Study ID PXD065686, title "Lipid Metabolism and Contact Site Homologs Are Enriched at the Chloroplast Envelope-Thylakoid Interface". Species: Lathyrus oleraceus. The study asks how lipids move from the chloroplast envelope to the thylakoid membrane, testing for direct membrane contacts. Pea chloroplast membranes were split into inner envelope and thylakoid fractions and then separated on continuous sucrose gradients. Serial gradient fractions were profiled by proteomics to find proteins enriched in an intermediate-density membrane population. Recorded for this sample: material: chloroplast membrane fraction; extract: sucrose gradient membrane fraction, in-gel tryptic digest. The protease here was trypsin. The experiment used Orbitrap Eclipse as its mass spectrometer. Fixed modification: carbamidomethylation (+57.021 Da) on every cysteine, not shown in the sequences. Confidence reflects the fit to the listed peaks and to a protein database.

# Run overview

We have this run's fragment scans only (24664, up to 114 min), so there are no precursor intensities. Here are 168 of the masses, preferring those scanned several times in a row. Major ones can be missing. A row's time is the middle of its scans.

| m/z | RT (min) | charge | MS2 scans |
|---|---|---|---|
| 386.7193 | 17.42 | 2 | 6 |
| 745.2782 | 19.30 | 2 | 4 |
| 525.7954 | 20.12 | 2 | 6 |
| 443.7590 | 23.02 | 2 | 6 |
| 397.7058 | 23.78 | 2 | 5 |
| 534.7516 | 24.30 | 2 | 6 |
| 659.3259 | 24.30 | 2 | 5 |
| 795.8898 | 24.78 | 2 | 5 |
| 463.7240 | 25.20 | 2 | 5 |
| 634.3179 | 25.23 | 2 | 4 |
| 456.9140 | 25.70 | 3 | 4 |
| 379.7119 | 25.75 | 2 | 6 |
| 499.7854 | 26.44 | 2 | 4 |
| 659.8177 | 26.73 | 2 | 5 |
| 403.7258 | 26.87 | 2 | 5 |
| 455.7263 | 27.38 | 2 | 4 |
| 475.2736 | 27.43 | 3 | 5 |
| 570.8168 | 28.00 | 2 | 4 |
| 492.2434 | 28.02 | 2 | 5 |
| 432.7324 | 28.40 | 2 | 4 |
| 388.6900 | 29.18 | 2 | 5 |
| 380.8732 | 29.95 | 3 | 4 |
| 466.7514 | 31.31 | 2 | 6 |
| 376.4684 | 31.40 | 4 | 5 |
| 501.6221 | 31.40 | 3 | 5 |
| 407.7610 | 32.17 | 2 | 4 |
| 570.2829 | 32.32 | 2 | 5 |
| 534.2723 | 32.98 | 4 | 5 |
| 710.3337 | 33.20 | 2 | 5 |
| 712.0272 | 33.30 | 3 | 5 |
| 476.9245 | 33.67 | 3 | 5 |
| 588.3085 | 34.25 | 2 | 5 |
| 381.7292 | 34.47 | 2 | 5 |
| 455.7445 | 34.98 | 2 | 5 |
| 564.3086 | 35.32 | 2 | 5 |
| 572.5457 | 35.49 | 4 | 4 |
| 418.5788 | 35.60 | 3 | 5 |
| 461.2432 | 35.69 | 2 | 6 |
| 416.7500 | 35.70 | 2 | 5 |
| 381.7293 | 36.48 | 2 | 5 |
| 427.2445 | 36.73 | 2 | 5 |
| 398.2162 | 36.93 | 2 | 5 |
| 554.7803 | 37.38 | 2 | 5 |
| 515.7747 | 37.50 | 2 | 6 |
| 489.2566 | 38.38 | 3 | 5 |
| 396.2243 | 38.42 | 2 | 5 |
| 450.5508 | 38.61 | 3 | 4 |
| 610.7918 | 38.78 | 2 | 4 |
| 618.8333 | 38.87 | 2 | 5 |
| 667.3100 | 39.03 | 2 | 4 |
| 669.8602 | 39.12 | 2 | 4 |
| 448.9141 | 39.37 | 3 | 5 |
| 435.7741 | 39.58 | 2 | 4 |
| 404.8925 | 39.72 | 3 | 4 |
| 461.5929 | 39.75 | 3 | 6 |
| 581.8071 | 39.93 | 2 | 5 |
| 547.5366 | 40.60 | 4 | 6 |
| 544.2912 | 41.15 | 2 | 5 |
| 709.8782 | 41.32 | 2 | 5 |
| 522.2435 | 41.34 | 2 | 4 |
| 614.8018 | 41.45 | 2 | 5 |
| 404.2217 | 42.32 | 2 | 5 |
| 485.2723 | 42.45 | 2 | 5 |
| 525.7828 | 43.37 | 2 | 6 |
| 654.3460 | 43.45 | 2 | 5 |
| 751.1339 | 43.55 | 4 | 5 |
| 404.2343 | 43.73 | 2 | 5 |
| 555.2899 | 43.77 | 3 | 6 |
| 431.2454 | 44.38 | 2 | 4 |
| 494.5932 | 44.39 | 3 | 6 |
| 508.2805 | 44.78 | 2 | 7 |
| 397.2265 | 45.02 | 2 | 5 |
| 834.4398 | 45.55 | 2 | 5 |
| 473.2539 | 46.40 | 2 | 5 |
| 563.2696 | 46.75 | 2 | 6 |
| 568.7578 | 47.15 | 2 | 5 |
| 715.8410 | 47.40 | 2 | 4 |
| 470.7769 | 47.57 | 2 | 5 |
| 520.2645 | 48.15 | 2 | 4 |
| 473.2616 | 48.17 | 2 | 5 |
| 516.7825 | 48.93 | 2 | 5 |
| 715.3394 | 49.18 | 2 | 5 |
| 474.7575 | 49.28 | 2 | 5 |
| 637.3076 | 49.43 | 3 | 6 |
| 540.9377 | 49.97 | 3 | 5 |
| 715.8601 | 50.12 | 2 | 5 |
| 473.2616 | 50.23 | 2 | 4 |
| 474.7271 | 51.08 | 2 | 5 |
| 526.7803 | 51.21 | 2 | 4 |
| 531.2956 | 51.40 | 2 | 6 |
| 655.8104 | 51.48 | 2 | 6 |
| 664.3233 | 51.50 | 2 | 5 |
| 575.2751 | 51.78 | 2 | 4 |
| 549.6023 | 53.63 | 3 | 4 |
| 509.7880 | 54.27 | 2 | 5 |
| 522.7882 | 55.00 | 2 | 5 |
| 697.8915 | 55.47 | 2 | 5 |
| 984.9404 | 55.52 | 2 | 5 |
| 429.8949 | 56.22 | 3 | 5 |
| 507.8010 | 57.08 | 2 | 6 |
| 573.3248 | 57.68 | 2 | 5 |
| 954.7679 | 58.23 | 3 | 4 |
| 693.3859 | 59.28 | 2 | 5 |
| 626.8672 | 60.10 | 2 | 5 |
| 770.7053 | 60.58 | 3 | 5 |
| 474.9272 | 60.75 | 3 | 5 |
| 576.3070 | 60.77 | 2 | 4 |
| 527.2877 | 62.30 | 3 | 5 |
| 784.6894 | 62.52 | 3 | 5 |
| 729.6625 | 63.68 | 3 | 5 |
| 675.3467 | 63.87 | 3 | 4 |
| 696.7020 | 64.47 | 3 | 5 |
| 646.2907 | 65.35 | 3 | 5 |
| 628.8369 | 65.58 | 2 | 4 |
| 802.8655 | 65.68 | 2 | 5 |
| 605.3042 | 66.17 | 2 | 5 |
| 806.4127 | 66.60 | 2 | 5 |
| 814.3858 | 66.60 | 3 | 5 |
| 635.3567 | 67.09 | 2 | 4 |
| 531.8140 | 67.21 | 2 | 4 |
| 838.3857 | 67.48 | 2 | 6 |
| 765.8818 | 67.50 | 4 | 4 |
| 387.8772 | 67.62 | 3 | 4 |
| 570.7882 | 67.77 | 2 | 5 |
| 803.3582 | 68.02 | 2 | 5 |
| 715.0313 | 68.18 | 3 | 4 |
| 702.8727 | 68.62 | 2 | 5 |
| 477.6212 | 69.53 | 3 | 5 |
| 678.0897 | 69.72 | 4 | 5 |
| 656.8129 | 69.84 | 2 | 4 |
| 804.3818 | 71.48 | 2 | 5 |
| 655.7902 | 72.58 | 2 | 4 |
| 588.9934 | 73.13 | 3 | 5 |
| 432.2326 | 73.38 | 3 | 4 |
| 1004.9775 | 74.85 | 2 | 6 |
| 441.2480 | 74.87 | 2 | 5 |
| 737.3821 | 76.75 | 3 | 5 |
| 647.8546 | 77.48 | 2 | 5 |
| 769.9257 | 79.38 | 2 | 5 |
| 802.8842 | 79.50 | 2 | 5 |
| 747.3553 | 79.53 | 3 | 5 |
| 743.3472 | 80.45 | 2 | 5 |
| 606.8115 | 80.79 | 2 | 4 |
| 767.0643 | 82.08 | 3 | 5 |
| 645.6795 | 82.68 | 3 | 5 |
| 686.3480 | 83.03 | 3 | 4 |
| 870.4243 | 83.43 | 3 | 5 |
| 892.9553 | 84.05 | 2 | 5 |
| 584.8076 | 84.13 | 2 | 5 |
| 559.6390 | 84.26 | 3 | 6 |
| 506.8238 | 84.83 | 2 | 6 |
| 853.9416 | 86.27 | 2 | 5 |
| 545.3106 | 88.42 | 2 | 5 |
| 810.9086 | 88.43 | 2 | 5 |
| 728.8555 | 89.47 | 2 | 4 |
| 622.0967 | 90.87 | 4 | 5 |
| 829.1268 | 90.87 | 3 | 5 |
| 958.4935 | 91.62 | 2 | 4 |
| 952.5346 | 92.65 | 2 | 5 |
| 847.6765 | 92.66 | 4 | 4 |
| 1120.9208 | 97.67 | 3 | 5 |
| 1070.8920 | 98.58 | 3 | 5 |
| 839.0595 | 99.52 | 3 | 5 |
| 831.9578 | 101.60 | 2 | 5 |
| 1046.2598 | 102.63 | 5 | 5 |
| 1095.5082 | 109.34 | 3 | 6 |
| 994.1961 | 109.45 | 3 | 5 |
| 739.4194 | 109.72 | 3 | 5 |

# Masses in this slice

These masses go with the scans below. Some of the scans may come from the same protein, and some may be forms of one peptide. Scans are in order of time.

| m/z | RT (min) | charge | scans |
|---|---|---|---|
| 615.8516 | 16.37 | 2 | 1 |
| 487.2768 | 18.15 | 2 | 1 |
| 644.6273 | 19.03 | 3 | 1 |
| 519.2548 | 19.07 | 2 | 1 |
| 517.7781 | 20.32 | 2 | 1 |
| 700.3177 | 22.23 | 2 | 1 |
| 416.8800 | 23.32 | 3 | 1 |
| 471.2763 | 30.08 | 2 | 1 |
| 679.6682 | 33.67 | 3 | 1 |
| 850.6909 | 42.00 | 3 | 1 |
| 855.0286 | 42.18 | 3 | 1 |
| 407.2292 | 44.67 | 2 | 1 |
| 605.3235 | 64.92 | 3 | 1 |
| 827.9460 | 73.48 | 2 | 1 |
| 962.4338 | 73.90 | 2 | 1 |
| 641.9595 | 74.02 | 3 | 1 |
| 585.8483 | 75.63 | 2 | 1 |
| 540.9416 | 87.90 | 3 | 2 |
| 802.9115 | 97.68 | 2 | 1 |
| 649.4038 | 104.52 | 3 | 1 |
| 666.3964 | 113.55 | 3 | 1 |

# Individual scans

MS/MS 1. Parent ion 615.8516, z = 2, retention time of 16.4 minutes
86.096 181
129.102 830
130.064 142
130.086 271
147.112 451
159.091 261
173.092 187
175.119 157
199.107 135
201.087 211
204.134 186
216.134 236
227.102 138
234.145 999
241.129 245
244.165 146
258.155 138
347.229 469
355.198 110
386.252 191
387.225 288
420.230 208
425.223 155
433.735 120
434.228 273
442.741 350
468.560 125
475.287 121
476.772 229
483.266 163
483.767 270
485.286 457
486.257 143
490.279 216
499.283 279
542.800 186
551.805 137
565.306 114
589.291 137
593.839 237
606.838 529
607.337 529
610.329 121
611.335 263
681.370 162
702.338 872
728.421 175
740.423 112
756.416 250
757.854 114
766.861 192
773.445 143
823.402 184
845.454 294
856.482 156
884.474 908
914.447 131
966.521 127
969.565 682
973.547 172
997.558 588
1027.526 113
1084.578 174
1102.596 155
Best match: TRKPSWQISK 0.99
Ions assigned:
86.096 181 Imm-L/I
129.102 830 y1-H2O
130.064 142 unassigned
130.086 271 y1-NH3
147.112 451 y1
159.091 261 Imm-W
173.092 187 unassigned
175.119 157 unassigned
199.107 135 unassigned
201.087 211 unassigned
204.134 186 unassigned
216.134 236 y2-H2O
227.102 138 unassigned
234.145 999 y2
241.129 245 b2-NH3
244.165 146 unassigned
258.155 138 b2
347.229 469 y3
355.198 110 unassigned
386.252 191 b3
387.225 288 unassigned
420.230 208 unassigned
425.223 155 unassigned
433.735 120 b7-H2O++
434.228 273 b7-NH3++
442.741 350 b7++
468.560 125 unassigned
475.287 121 y4
476.772 229 unassigned
483.266 163 unassigned
483.767 270 unassigned
485.286 457 unassigned
486.257 143 unassigned
490.279 216 b8-H2O++
499.283 279 b8++
542.800 186 b9++
551.805 137 unassigned
565.306 114 unassigned
589.291 137 unassigned
593.839 237 unassigned
606.838 529 unassigned
607.337 529 precursor-NH3++
610.329 121 unassigned
611.335 263 unassigned
681.370 162 unassigned
702.338 872 unassigned
728.421 175 a6
740.423 112 unassigned
756.416 250 b6
757.854 114 unassigned
766.861 192 unassigned
773.445 143 unassigned
823.402 184 unassigned
845.454 294 y7
856.482 156 a7
884.474 908 b7
914.447 131 unassigned
966.521 127 unassigned
969.565 682 a8
973.547 172 y8
997.558 588 b8
1027.526 113 unassigned
1084.578 174 unassigned
1102.596 155 unassigned

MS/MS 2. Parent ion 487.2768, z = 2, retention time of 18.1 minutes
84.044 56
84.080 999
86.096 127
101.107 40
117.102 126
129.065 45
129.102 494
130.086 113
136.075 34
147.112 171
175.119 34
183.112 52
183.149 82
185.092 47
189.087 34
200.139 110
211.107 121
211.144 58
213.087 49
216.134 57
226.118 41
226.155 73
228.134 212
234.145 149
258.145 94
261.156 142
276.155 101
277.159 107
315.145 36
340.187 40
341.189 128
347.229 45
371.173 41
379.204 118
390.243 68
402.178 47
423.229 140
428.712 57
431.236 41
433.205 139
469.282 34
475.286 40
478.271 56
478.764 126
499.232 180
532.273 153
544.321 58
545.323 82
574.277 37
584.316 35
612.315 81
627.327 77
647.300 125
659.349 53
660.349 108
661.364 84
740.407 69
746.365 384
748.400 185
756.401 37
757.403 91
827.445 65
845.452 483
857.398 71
Relative to scan 1, this peptide measures about 257.15 Da lighter. Shared peaks include scan 1's y1, y2, y3, y4 and y7. Moved by the same mass: that scan's b7 to 627.327 (b5 here), b8 to 740.407 (b6 here).
Best match: KPSWQISK 0.99
Ions assigned:
84.044 56 Imm-Q-NH3
84.080 999 Imm-K-NH3
86.096 127 Imm-L/I
101.107 40 a1
117.102 126 unassigned
129.065 45 unassigned
129.102 494 y1-H2O
130.086 113 y1-NH3
136.075 34 unassigned
147.112 171 y1
175.119 34 unassigned
183.112 52 unassigned
183.149 82 unassigned
185.092 47 unassigned
189.087 34 unassigned
200.139 110 unassigned
211.107 121 unassigned
211.144 58 unassigned
213.087 49 unassigned
216.134 57 y2-H2O
226.118 41 unassigned
226.155 73 b2
228.134 212 unassigned
234.145 149 y2
258.145 94 unassigned
261.156 142 unassigned
276.155 101 unassigned
277.159 107 unassigned
315.145 36 unassigned
340.187 40 unassigned
341.189 128 unassigned
347.229 45 y3
371.173 41 int. PSW
379.204 118 unassigned
390.243 68 unassigned
402.178 47 int. SWQ
423.229 140 y7++
428.712 57 unassigned
431.236 41 unassigned
433.205 139 unassigned
469.282 34 unassigned
475.286 40 y4
478.271 56 precursor-H2O++
478.764 126 precursor-NH3++
499.232 180 int. PSWQ
532.273 153 unassigned
544.321 58 unassigned
545.323 82 unassigned
574.277 37 unassigned
584.316 35 unassigned
612.315 81 int. PSWQI
627.327 77 b5
647.300 125 unassigned
659.349 53 unassigned
660.349 108 unassigned
661.364 84 y5
740.407 69 b6
746.365 384 unassigned
748.400 185 y6
756.401 37 unassigned
757.403 91 unassigned
827.445 65 b7
845.452 483 y7
857.398 71 unassigned
Looks chimeric with: TDPDLANAR (2+, m/z 486.74): y1 175.119, y4 431.236, y5 544.321, y6 659.349, y7 756.401

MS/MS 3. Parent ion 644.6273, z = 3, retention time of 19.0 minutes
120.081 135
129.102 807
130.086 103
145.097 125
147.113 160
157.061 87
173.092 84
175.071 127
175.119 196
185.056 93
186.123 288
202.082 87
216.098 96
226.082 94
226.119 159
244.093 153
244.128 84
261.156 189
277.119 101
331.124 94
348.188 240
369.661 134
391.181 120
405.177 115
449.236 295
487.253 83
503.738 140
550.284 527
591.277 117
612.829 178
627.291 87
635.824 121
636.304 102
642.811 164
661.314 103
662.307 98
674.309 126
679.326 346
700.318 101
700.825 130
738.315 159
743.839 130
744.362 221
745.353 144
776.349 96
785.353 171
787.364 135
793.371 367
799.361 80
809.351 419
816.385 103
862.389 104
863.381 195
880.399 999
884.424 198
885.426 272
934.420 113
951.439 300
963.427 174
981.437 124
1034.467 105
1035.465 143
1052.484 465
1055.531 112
Best match: GKFEEM[+15.9949]AATASNETTSNK 0.99
Ions assigned:
120.081 135 Imm-F
129.102 807 y1-H2O
130.086 103 y1-NH3
145.097 125 int. AT-CO
147.113 160 y1
157.061 87 unassigned
173.092 84 int. AT
175.071 127 unassigned
175.119 196 unassigned
185.056 93 unassigned
186.123 288 b2
202.082 87 int. SN
216.098 96 int. NE-CO
226.082 94 int. NE-H2O
226.119 159 unassigned
244.093 153 int. NE
244.128 84 y2-NH3
261.156 189 y2
277.119 101 int. FE
331.124 94 int. SNE
348.188 240 y3
369.661 134 b6++
391.181 120 unassigned
405.177 115 b7++
449.236 295 y4
487.253 83 unassigned
503.738 140 unassigned
550.284 527 y5
591.277 117 b5
612.829 178 unassigned
627.291 87 unassigned
635.824 121 unassigned
636.304 102 unassigned
642.811 164 unassigned
661.314 103 y6-H2O
662.307 98 unassigned
674.309 126 unassigned
679.326 346 y6
700.318 101 unassigned
700.825 130 unassigned
738.315 159 b6
743.839 130 unassigned
744.362 221 unassigned
745.353 144 b7-CH4SO
776.349 96 y7-NH3
785.353 171 unassigned
787.364 135 unassigned
793.371 367 y7
799.361 80 unassigned
809.351 419 b7
816.385 103 b8-CH4SO
862.389 104 unassigned
863.381 195 y8-NH3
880.399 999 unassigned
884.424 198 unassigned
885.426 272 unassigned
934.420 113 y9-NH3
951.439 300 y9
963.427 174 b9-H2O
981.437 124 b9
1034.467 105 b10-H2O
1035.465 143 unassigned
1052.484 465 unassigned
1055.531 112 unassigned

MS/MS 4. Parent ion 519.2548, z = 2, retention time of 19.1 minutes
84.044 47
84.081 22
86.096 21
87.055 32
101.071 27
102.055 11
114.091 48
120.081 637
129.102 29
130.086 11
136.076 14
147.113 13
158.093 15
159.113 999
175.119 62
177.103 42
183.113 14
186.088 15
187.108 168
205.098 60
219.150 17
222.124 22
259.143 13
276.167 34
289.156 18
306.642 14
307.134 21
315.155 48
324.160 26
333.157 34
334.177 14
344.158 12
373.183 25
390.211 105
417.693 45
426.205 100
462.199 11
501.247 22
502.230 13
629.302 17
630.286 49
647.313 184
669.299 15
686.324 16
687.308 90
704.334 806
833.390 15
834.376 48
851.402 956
Best match: SVFGQENTR 0.99
Ions assigned:
84.044 47 Imm-E-H2O
84.081 22 unassigned
86.096 21 unassigned
87.055 32 Imm-N
101.071 27 Imm-Q
102.055 11 Imm-E
114.091 48 unassigned
120.081 637 Imm-F
129.102 29 unassigned
130.086 11 unassigned
136.076 14 unassigned
147.113 13 unassigned
158.093 15 y1-NH3
159.113 999 a2
175.119 62 y1
177.103 42 int. FG-CO
183.113 14 unassigned
186.088 15 int. GQ
187.108 168 b2
205.098 60 int. FG
219.150 17 unassigned
222.124 22 unassigned
259.143 13 y2-NH3
276.167 34 y2
289.156 18 unassigned
306.642 14 unassigned
307.134 21 unassigned
315.155 48 y5-H2O++
324.160 26 y5++
333.157 34 int. FGQ
334.177 14 b3
344.158 12 y6-NH3++
373.183 25 unassigned
390.211 105 y3
417.693 45 y7-NH3++
426.205 100 y7++
462.199 11 int. FGQE
501.247 22 b5-H2O
502.230 13 b5-NH3
629.302 17 y5-H2O
630.286 49 b6-H2O
647.313 184 y5
669.299 15 unassigned
686.324 16 y6-H2O
687.308 90 y6-NH3
704.334 806 y6
833.390 15 y7-H2O
834.376 48 y7-NH3
851.402 956 y7

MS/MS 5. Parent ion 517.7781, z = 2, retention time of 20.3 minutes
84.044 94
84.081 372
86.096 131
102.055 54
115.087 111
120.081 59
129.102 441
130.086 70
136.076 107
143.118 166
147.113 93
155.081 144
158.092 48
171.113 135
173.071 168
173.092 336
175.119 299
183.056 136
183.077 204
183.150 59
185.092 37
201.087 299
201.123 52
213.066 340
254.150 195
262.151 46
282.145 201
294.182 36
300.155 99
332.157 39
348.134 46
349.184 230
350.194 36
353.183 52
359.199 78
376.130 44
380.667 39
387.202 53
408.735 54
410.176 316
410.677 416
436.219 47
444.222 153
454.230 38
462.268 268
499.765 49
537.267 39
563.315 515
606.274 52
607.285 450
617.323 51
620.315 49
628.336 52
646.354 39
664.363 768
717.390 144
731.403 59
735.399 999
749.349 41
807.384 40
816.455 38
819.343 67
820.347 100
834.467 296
Best match: EAVATTISSR 0.99
Ions assigned:
84.044 94 Imm-E-H2O
84.081 372 unassigned
86.096 131 Imm-L/I
102.055 54 a1
115.087 111 unassigned
120.081 59 unassigned
129.102 441 unassigned
130.086 70 unassigned
136.076 107 unassigned
143.118 166 int. AV-CO
147.113 93 unassigned
155.081 144 unassigned
158.092 48 y1-NH3
171.113 135 int. AV
173.071 168 unassigned
173.092 336 a2
175.119 299 y1
183.056 136 unassigned
183.077 204 b2-H2O
183.150 59 unassigned
185.092 37 unassigned
201.087 299 b2
201.123 52 int. IS
213.066 340 unassigned
254.150 195 unassigned
262.151 46 y2
282.145 201 b3-H2O
294.182 36 unassigned
300.155 99 b3
332.157 39 y3-NH3
348.134 46 unassigned
349.184 230 y3
350.194 36 unassigned
353.183 52 b4-H2O
359.199 78 y7-H2O++
376.130 44 unassigned
380.667 39 unassigned
387.202 53 unassigned
408.735 54 y8-H2O++
410.176 316 unassigned
410.677 416 unassigned
436.219 47 unassigned
444.222 153 unassigned
454.230 38 b5-H2O
462.268 268 y4
499.765 49 unassigned
537.267 39 unassigned
563.315 515 y5
606.274 52 unassigned
607.285 450 unassigned
617.323 51 unassigned
620.315 49 unassigned
628.336 52 unassigned
646.354 39 y6-H2O
664.363 768 y6
717.390 144 y7-H2O
731.403 59 unassigned
735.399 999 y7
749.349 41 unassigned
807.384 40 unassigned
816.455 38 y8-H2O
819.343 67 unassigned
820.347 100 unassigned
834.467 296 y8

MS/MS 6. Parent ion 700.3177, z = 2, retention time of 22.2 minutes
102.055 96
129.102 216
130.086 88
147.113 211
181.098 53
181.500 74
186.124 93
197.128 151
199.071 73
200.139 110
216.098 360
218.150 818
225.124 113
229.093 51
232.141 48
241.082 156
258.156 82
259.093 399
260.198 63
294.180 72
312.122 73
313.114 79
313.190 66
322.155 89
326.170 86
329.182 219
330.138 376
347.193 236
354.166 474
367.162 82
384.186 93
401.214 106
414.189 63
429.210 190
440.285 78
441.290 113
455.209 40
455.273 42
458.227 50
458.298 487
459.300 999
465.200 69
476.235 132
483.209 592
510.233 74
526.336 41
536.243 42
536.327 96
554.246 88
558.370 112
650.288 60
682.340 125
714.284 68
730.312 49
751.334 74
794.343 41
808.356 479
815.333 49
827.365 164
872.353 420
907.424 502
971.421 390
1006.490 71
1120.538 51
Best match: TNNVVGTYNDM[+15.9949]R 0.99
Ions assigned:
102.055 96 unassigned
129.102 216 unassigned
130.086 88 unassigned
147.113 211 unassigned
181.098 53 unassigned
181.500 74 unassigned
186.124 93 unassigned
197.128 151 unassigned
199.071 73 b2-NH3
200.139 110 unassigned
216.098 360 b2
218.150 818 unassigned
225.124 113 unassigned
229.093 51 unassigned
232.141 48 unassigned
241.082 156 unassigned
258.156 82 y2-CH4SO
259.093 399 unassigned
260.198 63 unassigned
294.180 72 unassigned
312.122 73 unassigned
313.114 79 b3-NH3
313.190 66 unassigned
322.155 89 y2
326.170 86 unassigned
329.182 219 unassigned
330.138 376 b3
347.193 236 unassigned
354.166 474 unassigned
367.162 82 unassigned
384.186 93 unassigned
401.214 106 a4
414.189 63 unassigned
429.210 190 b4
440.285 78 unassigned
441.290 113 unassigned
455.209 40 unassigned
455.273 42 unassigned
458.227 50 unassigned
458.298 487 unassigned
459.300 999 unassigned
465.200 69 unassigned
476.235 132 unassigned
483.209 592 unassigned
510.233 74 unassigned
526.336 41 unassigned
536.243 42 unassigned
536.327 96 unassigned
554.246 88 unassigned
558.370 112 unassigned
650.288 60 y5-CH4SO
682.340 125 unassigned
714.284 68 y5
730.312 49 unassigned
751.334 74 y6-CH4SO
794.343 41 unassigned
808.356 479 y7-CH4SO
815.333 49 y6
827.365 164 unassigned
872.353 420 y7
907.424 502 y8-CH4SO
971.421 390 y8
1006.490 71 y9-CH4SO
1120.538 51 y10-CH4SO

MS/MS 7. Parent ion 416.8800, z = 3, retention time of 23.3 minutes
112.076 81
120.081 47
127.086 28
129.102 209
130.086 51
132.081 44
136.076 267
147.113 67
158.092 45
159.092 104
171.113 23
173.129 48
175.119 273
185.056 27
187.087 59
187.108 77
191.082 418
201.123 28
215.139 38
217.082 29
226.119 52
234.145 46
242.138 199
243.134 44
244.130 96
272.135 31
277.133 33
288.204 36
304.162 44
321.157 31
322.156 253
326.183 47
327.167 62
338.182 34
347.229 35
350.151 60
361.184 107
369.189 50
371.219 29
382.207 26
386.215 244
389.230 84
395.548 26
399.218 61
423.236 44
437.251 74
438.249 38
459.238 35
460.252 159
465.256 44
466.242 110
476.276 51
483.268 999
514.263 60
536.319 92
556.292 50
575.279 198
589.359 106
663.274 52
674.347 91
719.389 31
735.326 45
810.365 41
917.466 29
Best match: M[+15.9949]AIDKVDVGER 0.99
Ions assigned:
112.076 81 unassigned
120.081 47 unassigned
127.086 28 unassigned
129.102 209 unassigned
130.086 51 unassigned
132.081 44 unassigned
136.076 267 unassigned
147.113 67 unassigned
158.092 45 y1-NH3
159.092 104 unassigned
171.113 23 unassigned
173.129 48 unassigned
175.119 273 y1
185.056 27 unassigned
187.087 59 unassigned
187.108 77 unassigned
191.082 418 a2
201.123 28 unassigned
215.139 38 unassigned
217.082 29 unassigned
226.119 52 unassigned
234.145 46 unassigned
242.138 199 unassigned
243.134 44 unassigned
244.130 96 unassigned
272.135 31 unassigned
277.133 33 unassigned
288.204 36 unassigned
304.162 44 y2
321.157 31 unassigned
322.156 253 unassigned
326.183 47 unassigned
327.167 62 unassigned
338.182 34 unassigned
347.229 35 unassigned
350.151 60 unassigned
361.184 107 y3
369.189 50 unassigned
371.219 29 unassigned
382.207 26 unassigned
386.215 244 unassigned
389.230 84 unassigned
395.548 26 precursor-CH4SO+++
399.218 61 unassigned
423.236 44 unassigned
437.251 74 unassigned
438.249 38 unassigned
459.238 35 y8++
460.252 159 y4
465.256 44 unassigned
466.242 110 unassigned
476.276 51 unassigned
483.268 999 unassigned
514.263 60 unassigned
536.319 92 unassigned
556.292 50 unassigned
575.279 198 b5
589.359 106 unassigned
663.274 52 unassigned
674.347 91 b6
719.389 31 unassigned
735.326 45 unassigned
810.365 41 unassigned
917.466 29 y8

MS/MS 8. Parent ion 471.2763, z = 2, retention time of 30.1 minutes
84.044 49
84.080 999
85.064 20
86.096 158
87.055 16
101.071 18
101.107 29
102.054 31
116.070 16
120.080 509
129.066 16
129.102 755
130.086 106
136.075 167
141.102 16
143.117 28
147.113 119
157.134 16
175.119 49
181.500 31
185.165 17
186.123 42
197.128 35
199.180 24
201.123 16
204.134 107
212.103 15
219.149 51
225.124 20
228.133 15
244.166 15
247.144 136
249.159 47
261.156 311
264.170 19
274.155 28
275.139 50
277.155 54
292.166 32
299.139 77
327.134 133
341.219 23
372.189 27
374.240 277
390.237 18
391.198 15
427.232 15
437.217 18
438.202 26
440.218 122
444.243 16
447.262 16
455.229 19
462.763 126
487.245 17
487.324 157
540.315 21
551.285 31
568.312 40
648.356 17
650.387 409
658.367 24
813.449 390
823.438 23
Best match: KYYLLGGK 0.99
Ions assigned:
84.044 49 unassigned
84.080 999 Imm-K-NH3
85.064 20 unassigned
86.096 158 Imm-L/I
87.055 16 unassigned
101.071 18 unassigned
101.107 29 a1
102.054 31 unassigned
116.070 16 unassigned
120.080 509 unassigned
129.066 16 unassigned
129.102 755 y1-H2O
130.086 106 y1-NH3
136.075 167 Imm-Y
141.102 16 unassigned
143.117 28 unassigned
147.113 119 y1
157.134 16 unassigned
175.119 49 unassigned
181.500 31 unassigned
185.165 17 unassigned
186.123 42 y2-H2O
197.128 35 unassigned
199.180 24 unassigned
201.123 16 unassigned
204.134 107 y2
212.103 15 unassigned
219.149 51 unassigned
225.124 20 unassigned
228.133 15 int. LGG
244.166 15 y5++
247.144 136 unassigned
249.159 47 int. YL-CO
261.156 311 y3
264.170 19 a2
274.155 28 b2-H2O
275.139 50 b2-NH3
277.155 54 int. YL
292.166 32 b2
299.139 77 int. YY-CO
327.134 133 int. YY
341.219 23 int. LLGG
372.189 27 unassigned
374.240 277 y4
390.237 18 int. YLL
391.198 15 unassigned
427.232 15 a3
437.217 18 b3-H2O
438.202 26 b3-NH3
440.218 122 int. YYL
444.243 16 unassigned
447.262 16 int. YLLG
455.229 19 b3
462.763 126 precursor-NH3++
487.245 17 unassigned
487.324 157 y5
540.315 21 a4
551.285 31 b4-NH3
568.312 40 b4
648.356 17 unassigned
650.387 409 y6
658.367 24 unassigned
813.449 390 y7
823.438 23 unassigned

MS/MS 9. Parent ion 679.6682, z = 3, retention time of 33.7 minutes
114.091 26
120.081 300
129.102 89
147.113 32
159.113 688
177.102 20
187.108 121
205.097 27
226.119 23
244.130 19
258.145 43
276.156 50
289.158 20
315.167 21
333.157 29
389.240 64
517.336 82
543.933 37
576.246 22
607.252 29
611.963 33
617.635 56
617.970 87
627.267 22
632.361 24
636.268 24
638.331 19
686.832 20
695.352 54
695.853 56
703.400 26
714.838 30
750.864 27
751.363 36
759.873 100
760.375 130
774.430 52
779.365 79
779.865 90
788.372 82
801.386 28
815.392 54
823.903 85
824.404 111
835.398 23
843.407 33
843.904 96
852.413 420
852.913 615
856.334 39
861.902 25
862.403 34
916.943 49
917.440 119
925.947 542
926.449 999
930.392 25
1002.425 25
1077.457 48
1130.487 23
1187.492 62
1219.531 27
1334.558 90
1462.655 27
Against scan 4, the neutral mass is about 999.49 Da heavier. Recurring here: that scan's b2. Shifted by that mass, divided by the ion's charge: that scan's y5++ to 823.903 (y14++ here), y7++ to 925.947 (y16++ here).
Best match: SVFGQENTREDAADKLEK 0.99
Ions assigned:
114.091 26 unassigned
120.081 300 Imm-F
129.102 89 y1-H2O
147.113 32 y1
159.113 688 a2
177.102 20 int. FG-CO
187.108 121 b2
205.097 27 int. FG
226.119 23 unassigned
244.130 19 int. DK
258.145 43 y2-H2O
276.156 50 y2
289.158 20 unassigned
315.167 21 int. ADK
333.157 29 int. FGQ
389.240 64 y3
517.336 82 y4
543.933 37 unassigned
576.246 22 unassigned
607.252 29 unassigned
611.963 33 unassigned
617.635 56 y16+++
617.970 87 y16+++ isotope
627.267 22 unassigned
632.361 24 y5
636.268 24 unassigned
638.331 19 y11++
686.832 20 y12-NH3++
695.352 54 y12++
695.853 56 y12++ isotope
703.400 26 y6
714.838 30 unassigned
750.864 27 y13-H2O++
751.363 36 y13-NH3++
759.873 100 y13++
760.375 130 y13++ isotope
774.430 52 y7
779.365 79 unassigned
779.865 90 unassigned
788.372 82 unassigned
801.386 28 unassigned
815.392 54 y14-NH3++
823.903 85 y14++
824.404 111 y14++ isotope
835.398 23 unassigned
843.407 33 y15-H2O++
843.904 96 y15-NH3++
852.413 420 y15++
852.913 615 y15++ isotope
856.334 39 unassigned
861.902 25 unassigned
862.403 34 unassigned
916.943 49 y16-H2O++
917.440 119 y16-NH3++
925.947 542 y16++
926.449 999 y16++ isotope
930.392 25 unassigned
1002.425 25 unassigned
1077.457 48 unassigned
1130.487 23 unassigned
1187.492 62 unassigned
1219.531 27 unassigned
1334.558 90 unassigned
1462.655 27 unassigned

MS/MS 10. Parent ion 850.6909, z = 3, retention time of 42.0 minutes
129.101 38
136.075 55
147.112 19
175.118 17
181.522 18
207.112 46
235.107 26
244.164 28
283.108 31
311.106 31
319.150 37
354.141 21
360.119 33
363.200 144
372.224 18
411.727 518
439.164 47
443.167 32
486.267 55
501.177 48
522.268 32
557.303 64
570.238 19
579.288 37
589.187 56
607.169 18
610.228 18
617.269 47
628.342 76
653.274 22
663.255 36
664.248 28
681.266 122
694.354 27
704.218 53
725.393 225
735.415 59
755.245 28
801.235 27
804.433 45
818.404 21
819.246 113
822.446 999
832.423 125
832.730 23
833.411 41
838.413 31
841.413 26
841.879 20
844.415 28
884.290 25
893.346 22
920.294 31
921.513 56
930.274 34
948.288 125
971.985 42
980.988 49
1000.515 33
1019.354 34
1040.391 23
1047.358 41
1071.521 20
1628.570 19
Best match: M[+15.9949]YQGGAAPDMGGDDDEVPPAAGGAGPK at M+3 0.75; M[+15.9949]YQ[+0.9840]GGAAPDMGGDDDEVPPAAGGAGPK at M+2 0.10
A deamidated peptide is hard to tell from a heavier isotope of the unmodified one.
Ions assigned, taking the likeliest candidate:
129.101 38 y1-H2O
136.075 55 Imm-Y
147.112 19 y1
175.118 17 unassigned
181.522 18 unassigned
207.112 46 unassigned
235.107 26 unassigned
244.164 28 y2
283.108 31 a2
311.106 31 b2
319.150 37 unassigned
354.141 21 unassigned
360.119 33 unassigned
363.200 144 y9++
372.224 18 y4
411.727 518 y10++
439.164 47 b3
443.167 32 unassigned
486.267 55 y6
501.177 48 unassigned
522.268 32 unassigned
557.303 64 y7
570.238 19 unassigned
579.288 37 unassigned
589.187 56 unassigned
607.169 18 unassigned
610.228 18 unassigned
617.269 47 unassigned
628.342 76 y8
653.274 22 unassigned
663.255 36 unassigned
664.248 28 unassigned
681.266 122 unassigned
694.354 27 unassigned
704.218 53 unassigned
725.393 225 y9
735.415 59 unassigned
755.245 28 unassigned
801.235 27 unassigned
804.433 45 unassigned
818.404 21 unassigned
819.246 113 unassigned
822.446 999 y10
832.423 125 unassigned
832.730 23 unassigned
833.411 41 unassigned
838.413 31 unassigned
841.413 26 unassigned
841.879 20 unassigned
844.415 28 unassigned
884.290 25 unassigned
893.346 22 unassigned
920.294 31 unassigned
921.513 56 y11
930.274 34 unassigned
948.288 125 unassigned
971.985 42 unassigned
980.988 49 unassigned
1000.515 33 unassigned
1019.354 34 unassigned
1040.391 23 unassigned
1047.358 41 unassigned
1071.521 20 unassigned
1628.570 19 unassigned

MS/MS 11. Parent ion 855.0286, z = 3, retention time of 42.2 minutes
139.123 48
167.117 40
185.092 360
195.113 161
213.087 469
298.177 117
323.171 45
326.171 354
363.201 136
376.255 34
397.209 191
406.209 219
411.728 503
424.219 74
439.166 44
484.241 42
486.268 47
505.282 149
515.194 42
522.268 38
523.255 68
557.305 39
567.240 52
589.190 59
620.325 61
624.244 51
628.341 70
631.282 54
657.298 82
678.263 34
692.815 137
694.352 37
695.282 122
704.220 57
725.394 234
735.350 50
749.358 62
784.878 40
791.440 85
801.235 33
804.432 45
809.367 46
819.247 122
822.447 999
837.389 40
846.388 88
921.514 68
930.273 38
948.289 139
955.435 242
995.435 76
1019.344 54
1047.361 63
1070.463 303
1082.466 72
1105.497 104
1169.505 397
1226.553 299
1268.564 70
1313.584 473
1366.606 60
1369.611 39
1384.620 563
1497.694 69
Best match: M[+15.9949]YQGGAAPDM[+15.9949]GGDDDEVPPAAGGAGPK 0.90
Ions assigned:
139.123 48 unassigned
167.117 40 unassigned
185.092 360 unassigned
195.113 161 unassigned
213.087 469 unassigned
298.177 117 unassigned
323.171 45 unassigned
326.171 354 int. EVP
363.201 136 y9++
376.255 34 unassigned
397.209 191 unassigned
406.209 219 unassigned
411.728 503 y10++
424.219 74 unassigned
439.166 44 b3
484.241 42 unassigned
486.268 47 y6
505.282 149 unassigned
515.194 42 unassigned
522.268 38 unassigned
523.255 68 unassigned
557.305 39 y7
567.240 52 unassigned
589.190 59 int. PDM[+15.9949]GGD
620.325 61 unassigned
624.244 51 b6
628.341 70 y8
631.282 54 b7-CH4SO
657.298 82 unassigned
678.263 34 unassigned
692.815 137 unassigned
694.352 37 unassigned
695.282 122 b7
704.220 57 unassigned
725.394 234 y9
735.350 50 unassigned
749.358 62 unassigned
784.878 40 unassigned
791.440 85 unassigned
801.235 33 unassigned
804.432 45 unassigned
809.367 46 unassigned
819.247 122 unassigned
822.447 999 y10
837.389 40 unassigned
846.388 88 unassigned
921.514 68 y11
930.273 38 unassigned
948.289 139 unassigned
955.435 242 unassigned
995.435 76 unassigned
1019.344 54 unassigned
1047.361 63 unassigned
1070.463 303 unassigned
1082.466 72 unassigned
1105.497 104 unassigned
1169.505 397 unassigned
1226.553 299 unassigned
1268.564 70 unassigned
1313.584 473 unassigned
1366.606 60 unassigned
1369.611 39 unassigned
1384.620 563 unassigned
1497.694 69 unassigned

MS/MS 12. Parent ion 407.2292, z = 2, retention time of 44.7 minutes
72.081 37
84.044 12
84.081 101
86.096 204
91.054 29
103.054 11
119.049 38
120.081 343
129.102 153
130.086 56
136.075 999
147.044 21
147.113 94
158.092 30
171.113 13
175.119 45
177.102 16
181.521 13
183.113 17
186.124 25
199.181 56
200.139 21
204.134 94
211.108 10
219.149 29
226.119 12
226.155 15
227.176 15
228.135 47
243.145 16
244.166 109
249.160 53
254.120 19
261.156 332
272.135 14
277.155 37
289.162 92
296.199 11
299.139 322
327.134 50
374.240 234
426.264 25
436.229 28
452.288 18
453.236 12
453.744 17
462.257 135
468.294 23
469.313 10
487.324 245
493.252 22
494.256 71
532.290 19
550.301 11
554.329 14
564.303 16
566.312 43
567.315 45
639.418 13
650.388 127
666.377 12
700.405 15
Relative to scan 8, this peptide measures about 128.09 Da lighter. Shared peaks include scan 8's y1, y2, y3, y4, y5, y5++ and y6. Shifted by that mass: scan 8's b3 to 327.134 (b2 here).
Best match: YYLLGGK 0.99
Ions assigned:
72.081 37 unassigned
84.044 12 unassigned
84.081 101 Imm-K-NH3
86.096 204 Imm-L/I
91.054 29 unassigned
103.054 11 unassigned
119.049 38 unassigned
120.081 343 unassigned
129.102 153 y1-H2O
130.086 56 y1-NH3
136.075 999 Imm-Y
147.044 21 unassigned
147.113 94 y1
158.092 30 unassigned
171.113 13 int. LG
175.119 45 unassigned
177.102 16 unassigned
181.521 13 unassigned
183.113 17 unassigned
186.124 25 y2-H2O
199.181 56 int. LL-CO
200.139 21 unassigned
204.134 94 y2
211.108 10 unassigned
219.149 29 unassigned
226.119 12 unassigned
226.155 15 unassigned
227.176 15 int. LL
228.135 47 int. LGG
243.145 16 y3-H2O
244.166 109 y5++
249.160 53 int. YL-CO
254.120 19 unassigned
261.156 332 y3
272.135 14 unassigned
277.155 37 int. YL
289.162 92 unassigned
296.199 11 unassigned
299.139 322 a2
327.134 50 b2
374.240 234 y4
426.264 25 unassigned
436.229 28 unassigned
452.288 18 unassigned
453.236 12 unassigned
453.744 17 unassigned
462.257 135 unassigned
468.294 23 unassigned
469.313 10 unassigned
487.324 245 y5
493.252 22 unassigned
494.256 71 unassigned
532.290 19 unassigned
550.301 11 unassigned
554.329 14 unassigned
564.303 16 unassigned
566.312 43 unassigned
567.315 45 unassigned
639.418 13 unassigned
650.388 127 y6
666.377 12 unassigned
700.405 15 unassigned

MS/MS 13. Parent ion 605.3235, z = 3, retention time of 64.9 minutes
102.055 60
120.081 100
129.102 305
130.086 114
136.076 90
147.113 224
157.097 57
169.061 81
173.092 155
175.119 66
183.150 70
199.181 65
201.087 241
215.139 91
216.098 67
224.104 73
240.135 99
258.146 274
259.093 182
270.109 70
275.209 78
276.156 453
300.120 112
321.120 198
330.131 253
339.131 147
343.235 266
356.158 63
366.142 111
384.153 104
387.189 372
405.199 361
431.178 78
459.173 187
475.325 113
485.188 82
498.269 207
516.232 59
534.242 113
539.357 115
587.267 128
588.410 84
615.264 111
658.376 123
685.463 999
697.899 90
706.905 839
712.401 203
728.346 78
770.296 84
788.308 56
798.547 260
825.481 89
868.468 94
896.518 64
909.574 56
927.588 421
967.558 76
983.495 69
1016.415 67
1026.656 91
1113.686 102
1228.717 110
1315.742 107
Best match: EGTNPSDSVELPLSLKK 0.99
Ions assigned:
102.055 60 a1
120.081 100 unassigned
129.102 305 y1-H2O
130.086 114 y1-NH3
136.076 90 unassigned
147.113 224 y1
157.097 57 unassigned
169.061 81 b2-H2O
173.092 155 unassigned
175.119 66 unassigned
183.150 70 unassigned
199.181 65 unassigned
201.087 241 unassigned
215.139 91 unassigned
216.098 67 int. TN
224.104 73 unassigned
240.135 99 unassigned
258.146 274 unassigned
259.093 182 unassigned
270.109 70 b3-H2O
275.209 78 y2
276.156 453 unassigned
300.120 112 int. PSD
321.120 198 unassigned
330.131 253 unassigned
339.131 147 unassigned
343.235 266 y6++
356.158 63 unassigned
366.142 111 unassigned
384.153 104 b4-H2O
387.189 372 unassigned
405.199 361 unassigned
431.178 78 int. DSVE
459.173 187 unassigned
475.325 113 y4
485.188 82 unassigned
498.269 207 unassigned
516.232 59 unassigned
534.242 113 unassigned
539.357 115 int. PLSLK
587.267 128 unassigned
588.410 84 y5
615.264 111 int. PSDSVE
658.376 123 y12++
685.463 999 y6
697.899 90 y13-H2O++
706.905 839 y13++
712.401 203 unassigned
728.346 78 unassigned
770.296 84 b8-H2O
788.308 56 b8
798.547 260 y7
825.481 89 unassigned
868.468 94 unassigned
896.518 64 unassigned
909.574 56 y8-H2O
927.588 421 y8
967.558 76 unassigned
983.495 69 unassigned
1016.415 67 b10
1026.656 91 y9
1113.686 102 y10
1228.717 110 y11
1315.742 107 y12

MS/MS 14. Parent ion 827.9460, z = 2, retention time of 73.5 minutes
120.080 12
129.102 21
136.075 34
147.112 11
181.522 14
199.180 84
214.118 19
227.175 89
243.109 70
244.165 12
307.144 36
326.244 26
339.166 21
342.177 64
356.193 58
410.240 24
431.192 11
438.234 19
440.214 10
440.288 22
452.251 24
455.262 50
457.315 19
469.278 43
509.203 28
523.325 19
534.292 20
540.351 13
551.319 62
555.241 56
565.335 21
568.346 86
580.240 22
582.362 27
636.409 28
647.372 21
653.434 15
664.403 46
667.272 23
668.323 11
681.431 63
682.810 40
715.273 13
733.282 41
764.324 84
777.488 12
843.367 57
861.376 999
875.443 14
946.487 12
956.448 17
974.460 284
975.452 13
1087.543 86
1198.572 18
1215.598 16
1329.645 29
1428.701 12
Best match: LIVNQILPPSASDCK 0.99
Ions assigned:
120.080 12 unassigned
129.102 21 y1-H2O
136.075 34 unassigned
147.112 11 y1
181.522 14 unassigned
199.180 84 a2
214.118 19 int. VN
227.175 89 b2
243.109 70 int. NQ
244.165 12 unassigned
307.144 36 y2
326.244 26 b3
339.166 21 unassigned
342.177 64 int. VNQ
356.193 58 int. NQI
410.240 24 unassigned
431.192 11 y8++
438.234 19 unassigned
440.214 10 int. PPSAS
440.288 22 b4
452.251 24 unassigned
455.262 50 int. IVNQ
457.315 19 unassigned
469.278 43 int. NQIL
509.203 28 y4
523.325 19 unassigned
534.292 20 unassigned
540.351 13 a5
551.319 62 b5-NH3
555.241 56 int. PPSASD
565.335 21 unassigned
568.346 86 b5
580.240 22 y5
582.362 27 unassigned
636.409 28 unassigned
647.372 21 unassigned
653.434 15 a6
664.403 46 b6-NH3
667.272 23 y6
668.323 11 unassigned
681.431 63 b6
682.810 40 unassigned
715.273 13 unassigned
733.282 41 unassigned
764.324 84 y7
777.488 12 b7-NH3
843.367 57 y8-H2O
861.376 999 y8
875.443 14 unassigned
946.487 12 unassigned
956.448 17 y9-H2O
974.460 284 y9
975.452 13 unassigned
1087.543 86 y10
1198.572 18 y11-NH3
1215.598 16 y11
1329.645 29 y12
1428.701 12 y13

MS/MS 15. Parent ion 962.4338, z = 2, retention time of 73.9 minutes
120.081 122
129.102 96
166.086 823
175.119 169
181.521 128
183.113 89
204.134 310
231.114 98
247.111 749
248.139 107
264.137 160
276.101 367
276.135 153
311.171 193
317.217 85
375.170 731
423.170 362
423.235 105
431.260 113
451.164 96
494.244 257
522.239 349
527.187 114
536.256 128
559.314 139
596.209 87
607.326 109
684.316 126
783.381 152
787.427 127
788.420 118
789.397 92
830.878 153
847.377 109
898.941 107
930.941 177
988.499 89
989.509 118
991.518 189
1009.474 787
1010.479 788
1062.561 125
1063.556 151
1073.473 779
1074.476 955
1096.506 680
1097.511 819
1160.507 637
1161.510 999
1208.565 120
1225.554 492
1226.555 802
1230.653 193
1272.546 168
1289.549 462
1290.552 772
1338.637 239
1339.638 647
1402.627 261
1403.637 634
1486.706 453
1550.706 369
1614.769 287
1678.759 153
Best match: VM[+15.9949]QFLESPEYNM[+15.9949]FTR 0.99
Ions assigned:
120.081 122 Imm-F
129.102 96 unassigned
166.086 823 unassigned
175.119 169 y1
181.521 128 unassigned
183.113 89 b2-CH4SO
204.134 310 unassigned
231.114 98 unassigned
247.111 749 b2
248.139 107 unassigned
264.137 160 unassigned
276.101 367 unassigned
276.135 153 unassigned
311.171 193 b3-CH4SO
317.217 85 unassigned
375.170 731 b3
423.170 362 int. M[+15.9949]QF
423.235 105 y3
431.260 113 unassigned
451.164 96 unassigned
494.244 257 a4
522.239 349 b4
527.187 114 unassigned
536.256 128 int. M[+15.9949]QFL
559.314 139 unassigned
596.209 87 unassigned
607.326 109 unassigned
684.316 126 y5
783.381 152 y6-CH4SO
787.427 127 unassigned
788.420 118 unassigned
789.397 92 unassigned
830.878 153 y13-NH3++
847.377 109 y6
898.941 107 unassigned
930.941 177 unassigned
988.499 89 unassigned
989.509 118 unassigned
991.518 189 unassigned
1009.474 787 y8-CH4SO
1010.479 788 y8-CH4SO isotope
1062.561 125 unassigned
1063.556 151 unassigned
1073.473 779 y8
1074.476 955 y8 isotope
1096.506 680 y9-CH4SO
1097.511 819 y9-CH4SO isotope
1160.507 637 y9
1161.510 999 unassigned
1208.565 120 unassigned
1225.554 492 y10-CH4SO
1226.555 802 unassigned
1230.653 193 unassigned
1272.546 168 unassigned
1289.549 462 y10
1290.552 772 unassigned
1338.637 239 y11-CH4SO
1339.638 647 unassigned
1402.627 261 y11
1403.637 634 unassigned
1486.706 453 unassigned
1550.706 369 unassigned
1614.769 287 unassigned
1678.759 153 unassigned

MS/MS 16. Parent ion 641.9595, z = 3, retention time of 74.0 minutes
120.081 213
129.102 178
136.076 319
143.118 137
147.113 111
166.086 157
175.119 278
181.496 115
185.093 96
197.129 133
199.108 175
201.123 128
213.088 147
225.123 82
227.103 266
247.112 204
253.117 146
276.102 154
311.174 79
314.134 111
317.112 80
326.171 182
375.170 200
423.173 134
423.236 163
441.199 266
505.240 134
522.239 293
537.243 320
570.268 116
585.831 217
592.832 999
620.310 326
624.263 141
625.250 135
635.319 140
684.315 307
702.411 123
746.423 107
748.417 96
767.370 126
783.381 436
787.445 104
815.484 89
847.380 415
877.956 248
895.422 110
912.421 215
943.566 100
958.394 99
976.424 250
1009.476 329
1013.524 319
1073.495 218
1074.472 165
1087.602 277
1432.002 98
The same neutral mass as scan 15, at another charge and at about the same time. Recurring here: that scan's b2, b3, b4, y1, y3, y5 and y6.
Best match: VM[+15.9949]QFLESPEYNM[+15.9949]FTR 0.99
Ions assigned:
120.081 213 Imm-F
129.102 178 unassigned
136.076 319 Imm-Y
143.118 137 unassigned
147.113 111 unassigned
166.086 157 unassigned
175.119 278 y1
181.496 115 unassigned
185.093 96 unassigned
197.129 133 unassigned
199.108 175 unassigned
201.123 128 unassigned
213.088 147 unassigned
225.123 82 unassigned
227.103 266 unassigned
247.112 204 b2
253.117 146 unassigned
276.102 154 unassigned
311.174 79 b3-CH4SO
314.134 111 int. ESP
317.112 80 unassigned
326.171 182 unassigned
375.170 200 b3
423.173 134 int. M[+15.9949]QF
423.236 163 y3
441.199 266 unassigned
505.240 134 y8-CH4SO++
522.239 293 b4
537.243 320 y8++
570.268 116 y4
585.831 217 unassigned
592.832 999 unassigned
620.310 326 unassigned
624.263 141 unassigned
625.250 135 unassigned
635.319 140 b5
684.315 307 y5
702.411 123 unassigned
746.423 107 unassigned
748.417 96 unassigned
767.370 126 unassigned
783.381 436 y6-CH4SO
787.445 104 unassigned
815.484 89 unassigned
847.380 415 y6
877.956 248 unassigned
895.422 110 unassigned
912.421 215 y7-CH4SO
943.566 100 unassigned
958.394 99 unassigned
976.424 250 y7
1009.476 329 y8-CH4SO
1013.524 319 unassigned
1073.495 218 unassigned
1074.472 165 unassigned
1087.602 277 unassigned
1432.002 98 unassigned

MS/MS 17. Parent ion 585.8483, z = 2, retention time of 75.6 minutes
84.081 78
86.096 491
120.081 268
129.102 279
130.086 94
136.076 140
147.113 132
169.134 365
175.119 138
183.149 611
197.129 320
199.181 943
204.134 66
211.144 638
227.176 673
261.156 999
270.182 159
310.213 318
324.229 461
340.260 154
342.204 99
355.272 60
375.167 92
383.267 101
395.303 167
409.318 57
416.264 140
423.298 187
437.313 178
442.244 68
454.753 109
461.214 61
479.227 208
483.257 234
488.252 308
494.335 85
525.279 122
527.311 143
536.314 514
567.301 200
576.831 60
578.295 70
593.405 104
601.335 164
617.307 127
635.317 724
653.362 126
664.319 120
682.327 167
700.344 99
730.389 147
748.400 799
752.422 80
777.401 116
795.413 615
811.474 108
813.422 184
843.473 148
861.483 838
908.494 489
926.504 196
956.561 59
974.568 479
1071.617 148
Best match: none found

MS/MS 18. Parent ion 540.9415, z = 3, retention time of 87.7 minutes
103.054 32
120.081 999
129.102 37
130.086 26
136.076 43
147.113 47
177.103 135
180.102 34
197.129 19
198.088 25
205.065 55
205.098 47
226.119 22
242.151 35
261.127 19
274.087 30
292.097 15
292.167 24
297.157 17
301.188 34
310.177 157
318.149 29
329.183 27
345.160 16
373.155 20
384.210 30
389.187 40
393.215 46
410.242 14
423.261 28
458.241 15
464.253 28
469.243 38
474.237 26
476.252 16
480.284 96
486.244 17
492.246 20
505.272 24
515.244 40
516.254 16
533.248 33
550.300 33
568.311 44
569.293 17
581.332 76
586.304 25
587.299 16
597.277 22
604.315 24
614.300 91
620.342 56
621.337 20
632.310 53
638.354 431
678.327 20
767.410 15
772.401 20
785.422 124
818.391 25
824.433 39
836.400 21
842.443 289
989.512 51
Best match: GALM[+15.9949]GSVFGFGTGLYK 0.99
Ions assigned:
103.054 32 unassigned
120.081 999 Imm-F
129.102 37 y1-H2O
130.086 26 y1-NH3
136.076 43 Imm-Y
147.113 47 y1
177.103 135 int. FG-CO
180.102 34 unassigned
197.129 19 unassigned
198.088 25 unassigned
205.065 55 int. M[+15.9949]G
205.098 47 int. FG
226.119 22 unassigned
242.151 35 b3
261.127 19 int. LM[+15.9949]
274.087 30 int. M[+15.9949]GS-H2O
292.097 15 int. M[+15.9949]GS
292.167 24 y2-H2O
297.157 17 unassigned
301.188 34 unassigned
310.177 157 y2
318.149 29 int. LM[+15.9949]G
329.183 27 int. GTGL
345.160 16 unassigned
373.155 20 unassigned
384.210 30 y7-H2O++
389.187 40 b4
393.215 46 y7++
410.242 14 unassigned
423.261 28 y3
458.241 15 unassigned
464.253 28 unassigned
469.243 38 b6-CH4SO
474.237 26 unassigned
476.252 16 unassigned
480.284 96 y4
486.244 17 unassigned
492.246 20 unassigned
505.272 24 unassigned
515.244 40 unassigned
516.254 16 unassigned
533.248 33 unassigned
550.300 33 unassigned
568.311 44 b7-CH4SO
569.293 17 unassigned
581.332 76 y5
586.304 25 unassigned
587.299 16 unassigned
597.277 22 unassigned
604.315 24 a7
614.300 91 b7-H2O
620.342 56 y6-H2O
621.337 20 unassigned
632.310 53 b7
638.354 431 y6
678.327 20 unassigned
767.410 15 y7-H2O
772.401 20 b9-CH4SO
785.422 124 y7
818.391 25 b9-H2O
824.433 39 y8-H2O
836.400 21 b9
842.443 289 y8
989.512 51 y9

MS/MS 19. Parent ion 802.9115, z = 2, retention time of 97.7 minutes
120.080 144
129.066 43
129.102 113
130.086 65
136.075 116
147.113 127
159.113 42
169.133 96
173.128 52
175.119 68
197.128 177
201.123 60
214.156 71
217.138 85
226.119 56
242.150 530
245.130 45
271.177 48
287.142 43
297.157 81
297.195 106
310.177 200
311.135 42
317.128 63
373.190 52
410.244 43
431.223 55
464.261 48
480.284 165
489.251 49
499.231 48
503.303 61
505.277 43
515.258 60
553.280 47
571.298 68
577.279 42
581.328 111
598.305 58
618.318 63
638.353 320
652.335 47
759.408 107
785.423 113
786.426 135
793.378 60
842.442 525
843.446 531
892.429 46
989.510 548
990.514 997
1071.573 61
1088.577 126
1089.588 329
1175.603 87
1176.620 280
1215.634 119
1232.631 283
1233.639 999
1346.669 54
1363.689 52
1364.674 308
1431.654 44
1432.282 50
Relative to scan 18, this peptide measures about 15.99 Da lighter. Shared peaks include that scan's y1, y2, y4, y5, y6, y7, y8 and y9. Shifted by that mass: that scan's b4 to 373.190.
Best match: GALMGSVFGFGTGLYK 0.99
Ions assigned:
120.080 144 Imm-F
129.066 43 b2
129.102 113 y1-H2O
130.086 65 y1-NH3
136.075 116 Imm-Y
147.113 127 y1
159.113 42 unassigned
169.133 96 unassigned
173.128 52 unassigned
175.119 68 unassigned
197.128 177 unassigned
201.123 60 unassigned
214.156 71 a3
217.138 85 unassigned
226.119 56 unassigned
242.150 530 b3
245.130 45 unassigned
271.177 48 unassigned
287.142 43 unassigned
297.157 81 unassigned
297.195 106 unassigned
310.177 200 y2
311.135 42 unassigned
317.128 63 unassigned
373.190 52 b4
410.244 43 unassigned
431.223 55 unassigned
464.261 48 unassigned
480.284 165 y4
489.251 49 unassigned
499.231 48 b6-H2O
503.303 61 unassigned
505.277 43 unassigned
515.258 60 unassigned
553.280 47 unassigned
571.298 68 unassigned
577.279 42 unassigned
581.328 111 y5
598.305 58 b7-H2O
618.318 63 unassigned
638.353 320 y6
652.335 47 unassigned
759.408 107 unassigned
785.423 113 y7
786.426 135 unassigned
793.378 60 unassigned
842.442 525 y8
843.446 531 y8 isotope
892.429 46 unassigned
989.510 548 y9
990.514 997 unassigned
1071.573 61 unassigned
1088.577 126 y10
1089.588 329 unassigned
1175.603 87 y11
1176.620 280 unassigned
1215.634 119 unassigned
1232.631 283 y12
1233.639 999 unassigned
1346.669 54 unassigned
1363.689 52 y13
1364.674 308 unassigned
1431.654 44 unassigned
1432.282 50 unassigned

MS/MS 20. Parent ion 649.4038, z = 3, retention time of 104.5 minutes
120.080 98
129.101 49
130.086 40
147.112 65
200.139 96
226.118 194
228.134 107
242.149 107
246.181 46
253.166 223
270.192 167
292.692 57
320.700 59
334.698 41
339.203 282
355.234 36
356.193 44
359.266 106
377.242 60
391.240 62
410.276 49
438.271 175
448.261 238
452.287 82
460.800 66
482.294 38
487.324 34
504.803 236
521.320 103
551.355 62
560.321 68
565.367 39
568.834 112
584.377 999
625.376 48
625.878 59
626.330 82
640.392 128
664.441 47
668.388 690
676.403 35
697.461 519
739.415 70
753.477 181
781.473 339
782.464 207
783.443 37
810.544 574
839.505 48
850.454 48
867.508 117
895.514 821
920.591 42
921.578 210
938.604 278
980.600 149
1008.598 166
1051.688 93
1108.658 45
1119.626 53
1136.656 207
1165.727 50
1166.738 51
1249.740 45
Best match: IRPPGFINLQILPQLVK 0.99
Ions assigned:
120.080 98 Imm-F
129.101 49 y1-H2O
130.086 40 y1-NH3
147.112 65 y1
200.139 96 int. IN-CO
226.118 194 int. PQ
228.134 107 int. IN
242.149 107 int. LQ
246.181 46 y2
253.166 223 b2-NH3
270.192 167 b2
292.692 57 y5++
320.700 59 unassigned
334.698 41 b6++
339.203 282 int. LPQ
355.234 36 int. LQI
356.193 44 int. NLQ
359.266 106 y3
377.242 60 unassigned
391.240 62 b7++
410.276 49 unassigned
438.271 175 int. PQLV
448.261 238 b8++
452.287 82 int. QILP
460.800 66 unassigned
482.294 38 unassigned
487.324 34 y4
504.803 236 b9++
521.320 103 b5
551.355 62 unassigned
560.321 68 b10-NH3++
565.367 39 unassigned
568.834 112 b10++
584.377 999 y5
625.376 48 b11++
625.878 59 b11++ isotope
626.330 82 int. PPGFIN
640.392 128 a6
664.441 47 unassigned
668.388 690 b6
676.403 35 unassigned
697.461 519 y6
739.415 70 unassigned
753.477 181 a7
781.473 339 b7
782.464 207 unassigned
783.443 37 unassigned
810.544 574 y7
839.505 48 unassigned
850.454 48 unassigned
867.508 117 unassigned
895.514 821 b8
920.591 42 unassigned
921.578 210 y8-NH3
938.604 278 y8
980.600 149 a9
1008.598 166 b9
1051.688 93 y9
1108.658 45 a10
1119.626 53 b10-NH3
1136.656 207 b10
1165.727 50 y10
1166.738 51 y10 isotope
1249.740 45 b11

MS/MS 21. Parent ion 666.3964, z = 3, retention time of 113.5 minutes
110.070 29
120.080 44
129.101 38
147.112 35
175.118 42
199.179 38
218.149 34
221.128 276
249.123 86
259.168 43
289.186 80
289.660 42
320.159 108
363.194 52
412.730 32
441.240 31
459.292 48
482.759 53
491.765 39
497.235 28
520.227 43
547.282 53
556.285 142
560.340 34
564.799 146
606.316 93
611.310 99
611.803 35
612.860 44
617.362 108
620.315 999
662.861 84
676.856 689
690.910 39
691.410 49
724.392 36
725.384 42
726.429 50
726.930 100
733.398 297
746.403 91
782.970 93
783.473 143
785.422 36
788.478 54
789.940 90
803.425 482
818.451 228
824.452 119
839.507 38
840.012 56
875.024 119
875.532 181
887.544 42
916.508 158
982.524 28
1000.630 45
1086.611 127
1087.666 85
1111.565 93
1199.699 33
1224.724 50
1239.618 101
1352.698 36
Best match: TFAILAGVHSLVVCILKR 0.99
Ions assigned:
110.070 29 Imm-H
120.080 44 Imm-F
129.101 38 unassigned
147.112 35 unassigned
175.118 42 y1
199.179 38 unassigned
218.149 34 unassigned
221.128 276 a2
249.123 86 b2
259.168 43 unassigned
289.186 80 unassigned
289.660 42 unassigned
320.159 108 b3
363.194 52 unassigned
412.730 32 unassigned
441.240 31 unassigned
459.292 48 unassigned
482.759 53 unassigned
491.765 39 unassigned
497.235 28 unassigned
520.227 43 unassigned
547.282 53 unassigned
556.285 142 unassigned
560.340 34 unassigned
564.799 146 unassigned
606.316 93 unassigned
611.310 99 unassigned
611.803 35 unassigned
612.860 44 y10++
617.362 108 b6
620.315 999 unassigned
662.861 84 unassigned
676.856 689 unassigned
690.910 39 y12++
691.410 49 y12++ isotope
724.392 36 unassigned
725.384 42 unassigned
726.429 50 y13++
726.930 100 unassigned
733.398 297 unassigned
746.403 91 unassigned
782.970 93 y14++
783.473 143 y14++ isotope
785.422 36 unassigned
788.478 54 y6
789.940 90 unassigned
803.425 482 unassigned
818.451 228 unassigned
824.452 119 unassigned
839.507 38 y15++
840.012 56 y15++ isotope
875.024 119 y16++
875.532 181 y16++ isotope
887.544 42 y7
916.508 158 unassigned
982.524 28 unassigned
1000.630 45 y8
1086.611 127 unassigned
1087.666 85 y9
1111.565 93 unassigned
1199.699 33 unassigned
1224.724 50 y10
1239.618 101 unassigned
1352.698 36 unassigned
Looks chimeric with: RLGHNFVGTEQILLGLIGEGTGIAAK (4+, m/z 666.88): y1 147.112, y2 218.149, y3 289.186, y5 459.292, y6 560.340, b6 725.384, y8 746.403, y9 803.425, b7 824.452, y10 916.508, b9 982.524, y12 1086.611, b10 1111.565, y13 1199.699, b11 1239.618, b12 1352.698

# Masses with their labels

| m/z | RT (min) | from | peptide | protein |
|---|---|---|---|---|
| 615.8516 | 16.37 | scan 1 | TRKPSWQISK | clpP |
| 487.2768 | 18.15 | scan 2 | KPSWQISK | clpP |
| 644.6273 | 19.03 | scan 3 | GKFEEM[+15.9949]AATASNETTSNK | SET domain-containing protein (A0A9D4WTY8) |
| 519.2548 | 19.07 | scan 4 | SVFGQENTR | ArsA/GET3 Anion-transporting ATPase-like domain-containing protein (A0A9D4WDL9) |
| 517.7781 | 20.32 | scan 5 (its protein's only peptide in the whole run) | EAVATTISSR | Histidine biosynthesis bifunctional protein hisIE (A0A9D4XUU8) (rests on one peptide) |
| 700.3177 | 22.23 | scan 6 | TNNVVGTYNDM[+15.9949]R | SET domain-containing protein (A0A9D4WTY8) |
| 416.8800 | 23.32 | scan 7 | M[+15.9949]AIDKVDVGER | SET domain-containing protein (A0A9D4WTY8) |
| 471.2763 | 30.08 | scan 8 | KYYLLGGK | ArsA/GET3 Anion-transporting ATPase-like domain-containing protein (A0A9D4WDL9) |
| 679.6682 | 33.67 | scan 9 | SVFGQENTREDAADKLEK | ArsA/GET3 Anion-transporting ATPase-like domain-containing protein (A0A9D4WDL9) |
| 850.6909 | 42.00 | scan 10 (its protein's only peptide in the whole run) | M[+15.9949]YQGGAAPDMGGDDDEVPPAAGGAGPK at M+3 (uncertain) | Mediator of RNA polymerase II transcription subunit 37c (A0A9D4Y742) (rests on one peptide) |
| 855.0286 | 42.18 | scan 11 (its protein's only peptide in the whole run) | M[+15.9949]YQGGAAPDM[+15.9949]GGDDDEVPPAAGGAGPK | Mediator of RNA polymerase II transcription subunit 37c (A0A9D4Y742) (rests on one peptide) |
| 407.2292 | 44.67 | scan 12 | YYLLGGK | ArsA/GET3 Anion-transporting ATPase-like domain-containing protein (A0A9D4WDL9) |
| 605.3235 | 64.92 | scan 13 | EGTNPSDSVELPLSLKK | SET domain-containing protein (A0A9D4WTY8) |
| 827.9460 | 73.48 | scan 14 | LIVNQILPPSASDCK | ArsA/GET3 Anion-transporting ATPase-like domain-containing protein (A0A9D4WDL9) |
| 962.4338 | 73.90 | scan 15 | VM[+15.9949]QFLESPEYNM[+15.9949]FTR | ArsA/GET3 Anion-transporting ATPase-like domain-containing protein (A0A9D4WDL9) |
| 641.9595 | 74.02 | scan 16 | VM[+15.9949]QFLESPEYNM[+15.9949]FTR | ArsA/GET3 Anion-transporting ATPase-like domain-containing protein (A0A9D4WDL9) |
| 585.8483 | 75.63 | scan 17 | unknown | - |
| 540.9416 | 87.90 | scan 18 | GALM[+15.9949]GSVFGFGTGLYK | Uncharacterized protein (A0A9D4Y4L1) |
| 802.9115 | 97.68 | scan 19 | GALMGSVFGFGTGLYK | Uncharacterized protein (A0A9D4Y4L1) |
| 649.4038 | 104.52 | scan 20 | IRPPGFINLQILPQLVK | ndhH |
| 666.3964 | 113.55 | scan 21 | TFAILAGVHSLVVCILKR | Uncharacterized protein (A0A9D4Y4L1) |

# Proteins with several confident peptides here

- Scans 1 and 2: 2 peptides of ATP-dependent Clp protease proteolytic subunit (clpP, A0A0F6NG99). These scans cover residues 162-171 of its 199 residues.
- Scans 3, 6, 7 and 13: 4 peptides of SET domain-containing protein (KIW84_053072, A0A9D4WTY8). These scans cover residues 89-99, 203-214, 320-336 and 385-402 of its 502 residues.
- Scans 4, 8, 9, 12, 14, 15 and 16: 6 peptides of ArsA/GET3 Anion-transporting ATPase-like domain-containing protein (KIW84_064933, A0A9D4WDL9). These scans cover residues 83-90, 215-229, 273-290 and 341-355 of its 407 residues.
- Scans 18, 19 and 21: 2 peptides of Uncharacterized protein (KIW84_020287, A0A9D4Y4L1). These scans cover residues 47-62 and 79-96 of its 202 residues.